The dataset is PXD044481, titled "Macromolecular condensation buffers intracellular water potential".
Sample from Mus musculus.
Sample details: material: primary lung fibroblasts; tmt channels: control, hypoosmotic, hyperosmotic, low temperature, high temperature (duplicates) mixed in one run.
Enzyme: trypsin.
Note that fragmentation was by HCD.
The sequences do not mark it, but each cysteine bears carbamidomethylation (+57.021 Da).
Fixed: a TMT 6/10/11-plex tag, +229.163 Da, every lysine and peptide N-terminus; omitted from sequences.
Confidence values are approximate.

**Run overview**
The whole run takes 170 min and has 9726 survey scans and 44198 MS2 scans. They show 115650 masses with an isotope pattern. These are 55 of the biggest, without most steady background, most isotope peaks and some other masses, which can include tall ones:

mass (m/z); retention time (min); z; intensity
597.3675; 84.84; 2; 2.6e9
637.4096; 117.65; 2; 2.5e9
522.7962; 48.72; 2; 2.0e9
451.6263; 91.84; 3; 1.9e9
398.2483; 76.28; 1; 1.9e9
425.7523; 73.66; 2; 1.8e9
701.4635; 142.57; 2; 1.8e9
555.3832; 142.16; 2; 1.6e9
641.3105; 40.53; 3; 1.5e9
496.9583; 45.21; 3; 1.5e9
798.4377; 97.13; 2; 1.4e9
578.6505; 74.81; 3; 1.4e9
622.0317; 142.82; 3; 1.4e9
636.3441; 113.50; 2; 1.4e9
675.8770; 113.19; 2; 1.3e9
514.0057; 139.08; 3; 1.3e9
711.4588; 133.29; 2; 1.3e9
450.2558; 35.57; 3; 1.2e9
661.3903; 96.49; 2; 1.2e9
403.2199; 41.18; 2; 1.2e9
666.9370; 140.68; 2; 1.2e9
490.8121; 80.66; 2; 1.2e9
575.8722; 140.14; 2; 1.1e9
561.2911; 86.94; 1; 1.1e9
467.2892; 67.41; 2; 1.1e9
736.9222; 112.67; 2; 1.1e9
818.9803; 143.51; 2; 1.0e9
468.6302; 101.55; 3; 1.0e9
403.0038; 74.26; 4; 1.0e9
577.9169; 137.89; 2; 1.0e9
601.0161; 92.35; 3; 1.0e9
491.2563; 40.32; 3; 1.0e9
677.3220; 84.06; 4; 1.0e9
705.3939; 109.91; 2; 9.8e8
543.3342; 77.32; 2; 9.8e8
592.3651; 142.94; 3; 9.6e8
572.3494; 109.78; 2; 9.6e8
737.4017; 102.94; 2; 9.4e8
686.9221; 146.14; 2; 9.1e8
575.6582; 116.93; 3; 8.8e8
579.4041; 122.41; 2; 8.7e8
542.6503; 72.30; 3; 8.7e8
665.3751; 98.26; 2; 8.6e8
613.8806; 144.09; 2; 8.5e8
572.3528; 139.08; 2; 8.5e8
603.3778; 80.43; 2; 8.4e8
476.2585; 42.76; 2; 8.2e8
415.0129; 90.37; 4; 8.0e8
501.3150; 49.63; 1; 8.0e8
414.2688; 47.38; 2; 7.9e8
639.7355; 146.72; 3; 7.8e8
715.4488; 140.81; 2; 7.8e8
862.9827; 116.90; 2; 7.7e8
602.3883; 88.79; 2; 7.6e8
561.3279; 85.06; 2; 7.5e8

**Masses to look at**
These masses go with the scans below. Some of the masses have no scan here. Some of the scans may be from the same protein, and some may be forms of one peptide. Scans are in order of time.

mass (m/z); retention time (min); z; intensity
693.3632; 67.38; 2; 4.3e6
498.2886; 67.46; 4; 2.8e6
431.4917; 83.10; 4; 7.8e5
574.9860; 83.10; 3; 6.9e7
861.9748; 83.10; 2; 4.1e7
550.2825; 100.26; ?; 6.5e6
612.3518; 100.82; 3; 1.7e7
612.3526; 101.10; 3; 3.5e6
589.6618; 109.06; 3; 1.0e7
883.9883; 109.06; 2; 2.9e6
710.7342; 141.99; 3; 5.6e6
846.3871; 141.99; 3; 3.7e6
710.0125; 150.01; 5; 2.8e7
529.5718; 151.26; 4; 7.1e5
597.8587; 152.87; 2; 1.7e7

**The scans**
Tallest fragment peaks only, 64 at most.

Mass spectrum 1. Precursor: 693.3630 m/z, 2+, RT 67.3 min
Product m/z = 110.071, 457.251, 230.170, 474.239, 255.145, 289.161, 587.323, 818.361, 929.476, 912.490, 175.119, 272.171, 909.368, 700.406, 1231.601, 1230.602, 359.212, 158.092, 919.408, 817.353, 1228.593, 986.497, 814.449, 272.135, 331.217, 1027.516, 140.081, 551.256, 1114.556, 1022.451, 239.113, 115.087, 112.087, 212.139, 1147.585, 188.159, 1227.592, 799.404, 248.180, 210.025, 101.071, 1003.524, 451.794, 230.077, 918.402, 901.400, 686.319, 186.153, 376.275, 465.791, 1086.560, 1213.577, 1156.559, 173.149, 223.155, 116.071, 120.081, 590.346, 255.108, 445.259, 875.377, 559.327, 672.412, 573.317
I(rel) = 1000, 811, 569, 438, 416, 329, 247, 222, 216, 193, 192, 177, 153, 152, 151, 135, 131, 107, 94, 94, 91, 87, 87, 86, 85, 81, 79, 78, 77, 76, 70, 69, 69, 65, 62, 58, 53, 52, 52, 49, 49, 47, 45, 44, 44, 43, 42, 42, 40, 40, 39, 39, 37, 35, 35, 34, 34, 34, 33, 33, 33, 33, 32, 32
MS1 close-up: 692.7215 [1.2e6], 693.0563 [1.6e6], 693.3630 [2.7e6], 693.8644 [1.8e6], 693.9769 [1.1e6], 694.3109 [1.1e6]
Assigned peaks: 175.119 y1 +R, 272.171 y2 +P, 457.251 y4 +GQ, 686.319 y6 +NN[Deamidated], 799.404 y7 +L, 912.490 y8 +L, 1027.516 y9 +D, 359.212 b1 +E, 474.239 b2 +D, 587.323 b3 +L, 700.406 b4 +L, 814.449 b5 +N, 929.476 b6 +N[Deamidated], 986.497 b7 +G, 1114.556 b8 +Q, 158.092 y1-17, 255.145 y2-17, 331.217 a1, 559.327 a3, 672.412 a4, 1086.560 a8, 230.077 internal-NN[Deamidated], 101.071 Imm-Q, 112.087 Imm-R-17, 230.170 cleaved tag
Plausible peptides: {"EDLLNN[Deamidated]GQPR": "almost certain"}

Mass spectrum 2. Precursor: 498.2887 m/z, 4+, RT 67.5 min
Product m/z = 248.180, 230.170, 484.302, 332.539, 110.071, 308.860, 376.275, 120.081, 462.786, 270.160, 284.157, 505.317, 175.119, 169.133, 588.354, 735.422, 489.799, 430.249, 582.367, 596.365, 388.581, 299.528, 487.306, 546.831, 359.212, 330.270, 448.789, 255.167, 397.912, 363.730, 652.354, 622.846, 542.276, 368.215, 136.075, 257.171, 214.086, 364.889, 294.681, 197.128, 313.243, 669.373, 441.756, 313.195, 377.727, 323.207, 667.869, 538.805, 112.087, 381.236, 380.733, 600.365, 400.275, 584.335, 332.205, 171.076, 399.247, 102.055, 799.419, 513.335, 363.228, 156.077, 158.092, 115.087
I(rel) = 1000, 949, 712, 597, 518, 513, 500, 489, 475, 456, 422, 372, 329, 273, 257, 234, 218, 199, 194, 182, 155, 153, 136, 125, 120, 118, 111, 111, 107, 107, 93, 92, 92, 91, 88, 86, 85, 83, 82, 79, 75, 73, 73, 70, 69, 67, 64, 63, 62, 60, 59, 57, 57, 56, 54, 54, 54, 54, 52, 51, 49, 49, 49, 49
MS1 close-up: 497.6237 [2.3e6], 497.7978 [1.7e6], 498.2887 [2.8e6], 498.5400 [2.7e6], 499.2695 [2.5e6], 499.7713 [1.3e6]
Assigned peaks: 376.275 y1 +K, 505.317 y2 +E, 652.354 y3 +M[Oxidation], 799.419 y4 +F, 359.212 b1 +E, 430.249 b2 +A, 284.157 b3(2+) +H, 462.786 b4(2+) +K, 308.860 b4(3+), 332.539 b5(3+) +A, 546.831 b6(2+) +P, 364.889 b6(3+), 596.365 b7(2+) +V, 397.912 b7(3+), 487.306 y2-18, 588.354 y3-64, 735.422 y4-64, 169.133 internal-PV-28, 197.128 internal-PV, 102.055 Imm-E, 110.071 Imm-H, 120.081 Imm-F, 230.170 cleaved tag
Plausible peptides: {"EAHKAPVFM[Oxidation]EK": "almost certain"}

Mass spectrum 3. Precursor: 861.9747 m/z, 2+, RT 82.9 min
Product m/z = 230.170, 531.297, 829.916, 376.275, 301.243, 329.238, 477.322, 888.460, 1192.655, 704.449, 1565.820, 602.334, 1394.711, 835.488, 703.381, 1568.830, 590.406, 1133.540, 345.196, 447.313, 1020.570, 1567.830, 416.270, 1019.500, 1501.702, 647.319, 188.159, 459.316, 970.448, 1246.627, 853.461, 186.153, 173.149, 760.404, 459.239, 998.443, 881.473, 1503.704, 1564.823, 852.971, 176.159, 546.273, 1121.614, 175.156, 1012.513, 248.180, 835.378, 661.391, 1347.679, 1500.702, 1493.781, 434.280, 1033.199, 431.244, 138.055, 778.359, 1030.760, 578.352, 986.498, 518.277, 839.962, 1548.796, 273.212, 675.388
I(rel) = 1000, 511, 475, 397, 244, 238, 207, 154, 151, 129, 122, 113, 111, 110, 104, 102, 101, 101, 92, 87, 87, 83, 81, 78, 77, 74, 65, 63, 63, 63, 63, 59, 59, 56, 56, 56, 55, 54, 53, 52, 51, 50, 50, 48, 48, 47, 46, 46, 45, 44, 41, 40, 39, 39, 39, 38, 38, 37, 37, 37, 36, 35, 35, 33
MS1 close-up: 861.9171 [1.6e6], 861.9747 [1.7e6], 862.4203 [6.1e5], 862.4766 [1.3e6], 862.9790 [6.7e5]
Assigned peaks: 376.275 y1 +K, 477.322 y2 +T, 590.406 y3 +L, 704.449 y4 +N, 835.488 y5 +M, 1020.570 y7 +GQ, 1121.614 y8 +T, 1192.655 y9 +A, 1394.711 y11 +SD, 329.238 b1 +V, 416.270 b2 +S, 531.297 b3 +D, 602.334 b4 +A, 703.381 b5 +T, 760.404 b6 +G, 888.460 b7 +Q, 1019.500 b8 +M, 1133.540 b9 +N, 1246.627 b10 +L, 1347.679 b11 +T, 459.316 y2-18, 301.243 a1, 675.388 a5, 852.971 prec-18(2+), 853.461 prec-17(2+), 230.170 cleaved tag
Plausible peptides: {"VSDATGQMNLTK": "almost certain"}
Probably co-isolated: DNSTMGYMM[Oxidation]AK, charge 2, m/z 861.92; its peaks: 447.313 y2, 459.239 b2, 546.273 b3, 647.319 b4, 778.359 b5, 835.378 b6, 998.443 b7

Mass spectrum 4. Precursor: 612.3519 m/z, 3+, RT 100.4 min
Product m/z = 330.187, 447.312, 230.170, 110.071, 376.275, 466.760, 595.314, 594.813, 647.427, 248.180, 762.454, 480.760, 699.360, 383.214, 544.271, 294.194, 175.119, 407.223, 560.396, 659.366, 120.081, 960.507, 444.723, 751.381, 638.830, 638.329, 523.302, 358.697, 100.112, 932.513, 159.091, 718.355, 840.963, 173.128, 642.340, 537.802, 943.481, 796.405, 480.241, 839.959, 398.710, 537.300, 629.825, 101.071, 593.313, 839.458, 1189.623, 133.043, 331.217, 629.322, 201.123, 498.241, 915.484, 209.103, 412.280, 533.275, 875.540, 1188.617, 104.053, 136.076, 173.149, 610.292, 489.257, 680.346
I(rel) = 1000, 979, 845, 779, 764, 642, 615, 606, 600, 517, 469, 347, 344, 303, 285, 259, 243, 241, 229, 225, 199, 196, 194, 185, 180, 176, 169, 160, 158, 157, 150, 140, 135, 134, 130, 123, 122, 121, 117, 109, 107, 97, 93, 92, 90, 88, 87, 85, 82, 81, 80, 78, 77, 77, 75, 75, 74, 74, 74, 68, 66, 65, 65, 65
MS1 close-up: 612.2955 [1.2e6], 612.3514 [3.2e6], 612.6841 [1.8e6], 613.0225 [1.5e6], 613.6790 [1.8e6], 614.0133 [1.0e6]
Assigned peaks: 376.275 y1 +K, 447.312 y2 +A, 560.396 y3 +L, 647.427 y4 +S, 762.454 y5 +D, 875.540 y6 +I, 331.217 b1 +T, 659.366 b4 +RGD, 330.187 b4(2+), 358.697 b5(2+) +G, 407.223 b6(2+) +P, 960.507 b7 +F, 480.760 b7(2+), 537.300 b8(2+) +I, 1188.617 b9 +D, 594.813 b9(2+), 638.329 b10(2+) +S, 642.340 b4-17, 699.360 b5-17, 398.710 b6-17(2+), 943.481 b7-17, 629.322 b10-18(2+), 932.513 a7, 173.128 internal-SL-28, 201.123 internal-SL, 120.081 Imm-F, 230.170 cleaved tag, 537.802 b8(2+) isotope, 595.314 b9(2+) isotope, 629.825 b10-18(2+) isotope, 638.830 b10(2+) isotope, 1189.623 b9 isotope
Plausible peptides: {"TRGDGPFIDSLAK": "almost certain"}

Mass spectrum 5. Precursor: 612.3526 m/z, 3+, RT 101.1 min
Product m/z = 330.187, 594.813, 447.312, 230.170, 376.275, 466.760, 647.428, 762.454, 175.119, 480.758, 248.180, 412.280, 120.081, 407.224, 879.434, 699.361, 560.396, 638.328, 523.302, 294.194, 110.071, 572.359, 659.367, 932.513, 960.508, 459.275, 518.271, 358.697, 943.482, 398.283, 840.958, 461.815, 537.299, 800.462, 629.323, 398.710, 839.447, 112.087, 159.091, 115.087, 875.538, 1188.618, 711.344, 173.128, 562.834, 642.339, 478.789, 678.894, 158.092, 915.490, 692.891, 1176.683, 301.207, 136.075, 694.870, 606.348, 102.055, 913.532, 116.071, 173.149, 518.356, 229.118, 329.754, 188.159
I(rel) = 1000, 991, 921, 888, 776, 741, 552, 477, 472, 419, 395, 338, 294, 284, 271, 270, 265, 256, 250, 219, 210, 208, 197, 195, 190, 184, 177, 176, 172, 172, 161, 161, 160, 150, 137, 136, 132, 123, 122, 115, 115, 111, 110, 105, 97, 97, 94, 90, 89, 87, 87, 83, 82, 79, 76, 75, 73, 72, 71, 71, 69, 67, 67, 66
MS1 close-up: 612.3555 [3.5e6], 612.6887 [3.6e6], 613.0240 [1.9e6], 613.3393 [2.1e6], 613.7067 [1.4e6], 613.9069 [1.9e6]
The same precursor as scan 4. The peaks in common include scan 4's b9(2+), b10(2+), y1, y2, y3, y4, y5 and y6.
Assigned peaks: 376.275 y1 +K, 447.312 y2 +A, 560.396 y3 +L, 647.428 y4 +S, 762.454 y5 +D, 875.538 y6 +I, 1176.683 y9 +GPF, 659.367 b4, 330.187 b4(2+), 358.697 b5(2+) +G, 407.224 b6(2+) +P, 960.508 b7 +F, 480.758 b7(2+), 537.299 b8(2+) +I, 1188.618 b9 +D, 594.813 b9(2+), 638.328 b10(2+) +S, 694.870 b11(2+) +L, 642.339 b4-17, 699.361 b5-17, 398.710 b6-17(2+), 943.482 b7-17, 629.323 b10-18(2+), 932.513 a7, 606.348 prec-18(3+), 229.118 internal-ID, 112.087 Imm-R-17, 120.081 Imm-F, 230.170 cleaved tag
Plausible peptides: {"TRGDGPFIDSLAK": "almost certain"}
Probably co-isolated: ASALIDRPAPYFER, charge 3, m/z 612.34; its peaks: 175.119 y1, 459.275 b3, 572.359 b4, 711.344 y5, 879.434 y7

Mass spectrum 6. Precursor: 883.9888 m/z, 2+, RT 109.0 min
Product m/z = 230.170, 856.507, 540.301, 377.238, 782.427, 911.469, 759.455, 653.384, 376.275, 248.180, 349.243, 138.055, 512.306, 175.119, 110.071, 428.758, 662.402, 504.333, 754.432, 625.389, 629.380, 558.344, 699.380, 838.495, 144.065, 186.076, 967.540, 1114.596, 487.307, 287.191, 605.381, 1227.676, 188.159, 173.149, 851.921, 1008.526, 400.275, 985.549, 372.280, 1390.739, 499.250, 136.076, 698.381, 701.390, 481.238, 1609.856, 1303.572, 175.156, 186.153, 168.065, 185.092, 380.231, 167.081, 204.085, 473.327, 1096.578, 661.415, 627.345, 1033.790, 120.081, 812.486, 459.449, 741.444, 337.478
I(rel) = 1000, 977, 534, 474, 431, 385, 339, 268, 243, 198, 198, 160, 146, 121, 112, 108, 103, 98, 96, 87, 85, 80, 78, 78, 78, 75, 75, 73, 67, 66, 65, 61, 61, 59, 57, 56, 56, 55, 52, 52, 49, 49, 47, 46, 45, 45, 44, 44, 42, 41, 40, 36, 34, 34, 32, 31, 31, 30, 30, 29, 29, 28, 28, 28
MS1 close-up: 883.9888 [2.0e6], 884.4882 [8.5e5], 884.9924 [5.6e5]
Assigned peaks: 376.275 y1 +K, 504.333 y2 +Q, 605.381 y3 +T, 662.402 y4 +G, 759.455 y5 +P, 380.231 y5(2+), 856.507 y6 +P, 428.758 y6(2+), 985.549 y7 +E, 1114.596 y8 +E, 1227.676 y9 +I, 1390.739 y10 +Y, 377.238 b1 +F, 540.301 b2 +Y, 653.384 b3 +I, 782.427 b4 +E, 911.469 b5 +E, 1008.526 b6 +P, 487.307 y2-17, 741.444 y5-18, 838.495 y6-18, 967.540 y7-18, 1096.578 y8-18, 349.243 a1, 512.306 a2, 625.389 a3, 754.432 a4, 481.238 internal-PPGTQ, 120.081 Imm-F, 136.076 Imm-Y, 230.170 cleaved tag
Plausible peptides: {"FYIEEPPGTQK": "almost certain"}

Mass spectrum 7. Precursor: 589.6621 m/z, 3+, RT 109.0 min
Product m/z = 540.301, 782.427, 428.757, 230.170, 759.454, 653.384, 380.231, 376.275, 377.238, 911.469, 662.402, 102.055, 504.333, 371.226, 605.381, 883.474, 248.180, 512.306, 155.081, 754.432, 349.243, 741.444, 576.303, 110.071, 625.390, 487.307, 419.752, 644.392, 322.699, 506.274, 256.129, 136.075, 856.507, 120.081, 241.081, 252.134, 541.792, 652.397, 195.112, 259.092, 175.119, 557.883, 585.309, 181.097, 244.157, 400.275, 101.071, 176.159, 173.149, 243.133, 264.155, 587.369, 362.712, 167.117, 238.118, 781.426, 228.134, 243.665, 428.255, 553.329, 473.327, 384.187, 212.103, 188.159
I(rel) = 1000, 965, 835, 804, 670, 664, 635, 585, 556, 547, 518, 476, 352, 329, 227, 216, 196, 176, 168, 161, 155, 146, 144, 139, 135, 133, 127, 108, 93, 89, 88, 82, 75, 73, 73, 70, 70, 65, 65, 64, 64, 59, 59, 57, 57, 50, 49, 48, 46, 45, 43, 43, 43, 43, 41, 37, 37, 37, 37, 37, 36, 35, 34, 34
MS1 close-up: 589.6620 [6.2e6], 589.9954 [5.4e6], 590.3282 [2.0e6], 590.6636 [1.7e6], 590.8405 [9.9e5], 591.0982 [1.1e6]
Same neutral mass as scan 6, in a different charge state and at about the same time. Recurring here: that scan's y1, y2, y3, y4, y5, y5(2+), y6 and y6(2+).
Assigned peaks: 376.275 y1 +K, 504.333 y2 +Q, 605.381 y3 +T, 662.402 y4 +G, 759.454 y5 +P, 380.231 y5(2+), 856.507 y6 +P, 428.757 y6(2+), 377.238 b1 +F, 540.301 b2 +Y, 653.384 b3 +I, 782.427 b4 +E, 911.469 b5 +E, 487.307 y2-17, 244.157 y2-17(2+), 587.369 y3-18, 644.392 y4-18, 322.699 y4-18(2+), 741.444 y5-18, 371.226 y5-18(2+), 419.752 y6-18(2+), 349.243 a1, 512.306 a2, 625.390 a3, 754.432 a4, 883.474 a5, 155.081 internal-PG, 167.117 internal-PP-28, 195.112 internal-PP, 238.118 internal-PGT-18, 241.081 internal-EE-18, 243.133 internal-IE, 252.134 internal-PPG, 256.129 internal-PGT, 259.092 internal-EE, 384.187 internal-PGTQ, 101.071 Imm-Q, 102.055 Imm-E, 120.081 Imm-F, 136.075 Imm-Y, 230.170 cleaved tag
Plausible peptides: {"FYIEEPPGTQK": "almost certain"}

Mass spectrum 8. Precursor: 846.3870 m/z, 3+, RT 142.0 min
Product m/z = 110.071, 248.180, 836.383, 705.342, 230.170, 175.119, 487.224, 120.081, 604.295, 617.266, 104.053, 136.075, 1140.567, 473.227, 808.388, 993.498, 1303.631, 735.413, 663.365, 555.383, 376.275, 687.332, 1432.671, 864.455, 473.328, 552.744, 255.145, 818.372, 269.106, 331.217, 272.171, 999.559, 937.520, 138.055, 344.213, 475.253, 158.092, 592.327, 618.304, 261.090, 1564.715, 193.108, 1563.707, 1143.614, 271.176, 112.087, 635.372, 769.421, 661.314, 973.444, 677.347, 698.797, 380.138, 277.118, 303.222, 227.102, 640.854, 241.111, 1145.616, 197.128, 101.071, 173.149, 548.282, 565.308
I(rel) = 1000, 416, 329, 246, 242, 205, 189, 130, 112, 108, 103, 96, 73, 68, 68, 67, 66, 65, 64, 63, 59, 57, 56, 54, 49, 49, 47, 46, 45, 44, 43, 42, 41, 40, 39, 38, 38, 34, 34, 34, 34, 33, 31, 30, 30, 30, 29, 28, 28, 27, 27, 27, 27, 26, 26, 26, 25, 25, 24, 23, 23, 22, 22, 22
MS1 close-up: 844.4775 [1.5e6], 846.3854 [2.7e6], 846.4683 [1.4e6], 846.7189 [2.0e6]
Assigned peaks: 175.119 y1 +R, 565.308 y4 +NYL, 735.413 y6 +AV, 864.455 y7 +E, 993.498 y8 +E, 1140.567 y9 +F, 1303.631 y10 +Y, 1432.671 y11 +E, 1563.707 y12 +M, 344.213 b1 +N, 475.253 b2 +M, 604.295 b3 +E, 705.342 b4 +T, 836.383 b5 +M, 973.444 b6 +H, 487.224 b6(2+), 552.744 b7(2+) +M, 617.266 b8(2+) +E, 698.797 b9(2+) +Y, 158.092 y1-17, 271.176 y2-17, 548.282 y4-17, 687.332 b4-18, 818.372 b5-18, 677.347 a4, 808.388 a5, 241.111 internal-MH-28, 261.090 internal-ME, 269.106 internal-MH, 277.118 internal-FE, 104.053 Imm-M, 110.071 Imm-H, 112.087 Imm-R-17, 120.081 Imm-F, 136.075 Imm-Y, 230.170 cleaved tag, 1564.715 y12 isotope
Plausible peptides: {"NMETMHMEYFEEAVNYLR selected as M+1": "almost certain"}

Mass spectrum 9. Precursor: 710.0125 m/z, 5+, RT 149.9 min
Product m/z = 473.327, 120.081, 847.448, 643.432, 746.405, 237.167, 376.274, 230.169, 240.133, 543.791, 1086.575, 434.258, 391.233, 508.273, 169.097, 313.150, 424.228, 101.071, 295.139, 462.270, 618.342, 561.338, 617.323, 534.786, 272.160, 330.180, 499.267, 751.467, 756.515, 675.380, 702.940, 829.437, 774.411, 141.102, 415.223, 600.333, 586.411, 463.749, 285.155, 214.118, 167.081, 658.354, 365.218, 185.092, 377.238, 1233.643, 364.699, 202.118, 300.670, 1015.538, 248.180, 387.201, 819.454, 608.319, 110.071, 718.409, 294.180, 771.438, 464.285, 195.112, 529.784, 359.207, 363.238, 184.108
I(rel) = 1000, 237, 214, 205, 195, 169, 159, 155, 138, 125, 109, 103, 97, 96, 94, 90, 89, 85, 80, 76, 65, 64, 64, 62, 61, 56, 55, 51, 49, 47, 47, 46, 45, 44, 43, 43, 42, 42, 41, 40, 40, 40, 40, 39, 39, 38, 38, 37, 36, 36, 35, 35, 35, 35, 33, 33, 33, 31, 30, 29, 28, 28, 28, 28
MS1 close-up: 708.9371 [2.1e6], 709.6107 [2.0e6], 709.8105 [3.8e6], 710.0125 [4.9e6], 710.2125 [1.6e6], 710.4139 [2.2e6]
Assigned peaks: 376.274 y1 +K, 473.327 y2 +P, 237.167 y2(2+), 586.411 y3 +L, 643.432 y4 +G, 756.515 y5 +L, 702.940 y12(2+), 751.467 y13(2+) +P, 377.238 b1 +F, 434.258 b2 +G, 618.342 b4 +PS, 746.405 b5 +Q, 847.448 b6 +T, 1015.538 b8 +PA, 1086.575 b9 +A, 1233.643 b10 +F, 600.333 b4-18, 829.437 b6-18, 718.409 a5, 819.454 a6, 141.102 internal-PA-28, 167.081 internal-PS-18, 169.097 internal-PA, 185.092 internal-PS, 195.112 internal-PP, 214.118 internal-VN, 240.133 internal-PAA, 272.160 internal-LSA, 285.155 internal-AVN, 294.180 internal-PPV, 295.139 internal-PSQ-18, 313.150 internal-PSQ, 365.218 internal-PPVA, 387.201 internal-PAAF, 391.233 internal-PPPV, 462.270 internal-PPPVA, 464.285 internal-PPVAV, 561.338 internal-PPPVAV, 101.071 Imm-Q, 120.081 Imm-F, 230.169 cleaved tag
Plausible peptides: {"FGPSQTPAAFLSALLPSQPPPVAVNALGLPK selected as M+2": "almost certain"}

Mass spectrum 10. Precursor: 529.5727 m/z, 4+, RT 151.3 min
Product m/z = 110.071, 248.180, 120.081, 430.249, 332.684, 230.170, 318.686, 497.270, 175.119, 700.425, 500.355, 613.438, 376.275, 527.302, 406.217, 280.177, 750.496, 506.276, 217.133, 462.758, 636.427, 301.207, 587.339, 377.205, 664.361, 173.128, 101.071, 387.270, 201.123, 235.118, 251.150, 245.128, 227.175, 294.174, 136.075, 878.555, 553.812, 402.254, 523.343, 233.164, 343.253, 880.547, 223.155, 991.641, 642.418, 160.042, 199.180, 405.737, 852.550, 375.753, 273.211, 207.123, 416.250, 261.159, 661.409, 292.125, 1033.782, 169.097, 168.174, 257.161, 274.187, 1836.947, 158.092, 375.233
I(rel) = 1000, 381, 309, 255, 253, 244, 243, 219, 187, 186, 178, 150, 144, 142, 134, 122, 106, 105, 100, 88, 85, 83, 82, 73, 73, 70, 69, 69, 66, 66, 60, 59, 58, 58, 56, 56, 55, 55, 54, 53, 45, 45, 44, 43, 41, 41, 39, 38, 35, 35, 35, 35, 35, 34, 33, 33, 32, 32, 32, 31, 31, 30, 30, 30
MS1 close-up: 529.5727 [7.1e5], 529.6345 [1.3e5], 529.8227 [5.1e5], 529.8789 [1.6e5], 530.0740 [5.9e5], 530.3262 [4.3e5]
Assigned peaks: 175.119 y1 +R, 274.187 y2 +V, 387.270 y3 +L, 500.355 y4 +L, 613.438 y5 +L, 750.496 y6 +H, 375.753 y6(2+), 878.555 y7 +Q, 991.641 y8 +L, 301.207 b1 +A, 430.249 b2 +E, 527.302 b3 +P, 664.361 b4 +H, 332.684 b4(2+), 406.217 b5(2+) +F, 462.758 b6(2+) +L, 506.276 b7(2+) +S, 158.092 y1-17, 257.161 y2-17, 497.270 b7-18(2+), 553.812 b8-18(2+), 273.211 a1, 402.254 a2, 173.128 internal-LS-28, 199.180 internal-IL-28, 201.123 internal-LS, 207.123 internal-PH-28, 223.155 internal-HL-28, 227.175 internal-IL, 233.164 internal-FL-28, 235.118 internal-PH, 251.150 internal-HL, 261.159 internal-FL, 101.071 Imm-Q, 110.071 Imm-H, 120.081 Imm-F, 230.170 cleaved tag
Plausible peptides: {"AEPHFLSILQHLLLVR": "almost certain"}

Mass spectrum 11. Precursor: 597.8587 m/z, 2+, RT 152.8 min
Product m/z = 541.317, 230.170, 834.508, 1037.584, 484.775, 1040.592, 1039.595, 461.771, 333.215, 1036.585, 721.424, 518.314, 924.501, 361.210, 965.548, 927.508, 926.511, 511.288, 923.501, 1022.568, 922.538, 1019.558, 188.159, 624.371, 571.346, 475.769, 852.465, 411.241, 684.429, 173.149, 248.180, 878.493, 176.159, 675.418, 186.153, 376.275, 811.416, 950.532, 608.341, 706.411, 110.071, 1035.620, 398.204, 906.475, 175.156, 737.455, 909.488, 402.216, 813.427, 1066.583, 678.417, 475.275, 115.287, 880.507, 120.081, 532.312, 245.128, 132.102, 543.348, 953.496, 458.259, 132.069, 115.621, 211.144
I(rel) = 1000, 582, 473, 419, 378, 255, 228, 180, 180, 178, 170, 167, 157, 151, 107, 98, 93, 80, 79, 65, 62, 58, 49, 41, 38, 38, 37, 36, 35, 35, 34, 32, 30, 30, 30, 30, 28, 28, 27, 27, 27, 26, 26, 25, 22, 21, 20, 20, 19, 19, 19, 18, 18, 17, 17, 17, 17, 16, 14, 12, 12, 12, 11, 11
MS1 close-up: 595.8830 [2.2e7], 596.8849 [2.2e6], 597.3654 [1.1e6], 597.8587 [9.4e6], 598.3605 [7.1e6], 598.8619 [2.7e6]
Assigned peaks: no assignments
Plausible peptides: unknown

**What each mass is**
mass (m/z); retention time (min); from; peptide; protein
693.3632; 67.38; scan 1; EDLLNN[Deamidated]GQPR; Palld
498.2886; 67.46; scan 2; EAHKAPVFM[Oxidation]EK; Palld
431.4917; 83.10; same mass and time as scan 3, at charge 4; VSDATGQMNLTK; Capg
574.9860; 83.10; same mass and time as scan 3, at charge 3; VSDATGQMNLTK; Capg
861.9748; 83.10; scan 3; VSDATGQMNLTK; Capg
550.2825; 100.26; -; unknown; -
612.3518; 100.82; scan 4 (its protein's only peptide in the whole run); TRGDGPFIDSLAK; Arpin (rests on one peptide)
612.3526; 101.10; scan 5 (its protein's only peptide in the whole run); TRGDGPFIDSLAK; Arpin (rests on one peptide)
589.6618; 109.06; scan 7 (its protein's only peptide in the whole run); FYIEEPPGTQK; Xrn1 (rests on one peptide)
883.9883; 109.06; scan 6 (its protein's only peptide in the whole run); FYIEEPPGTQK; Xrn1 (rests on one peptide)
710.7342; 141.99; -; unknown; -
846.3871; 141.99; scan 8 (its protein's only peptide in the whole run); NMETMHMEYFEEAVNYLR selected as M+1; Acot1 (rests on one peptide)
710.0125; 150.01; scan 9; FGPSQTPAAFLSALLPSQPPPVAVNALGLPK selected as M+2; Palld
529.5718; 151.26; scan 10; AEPHFLSILQHLLLVR; Diaph1
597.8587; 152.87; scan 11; unknown; -

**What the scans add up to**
- Scans 1, 2 and 9: 3 peptides of Palladin (Palld, Q9ET54). These scans cover residues 852-882, 924-933 and 1254-1264 of its 1408 residues.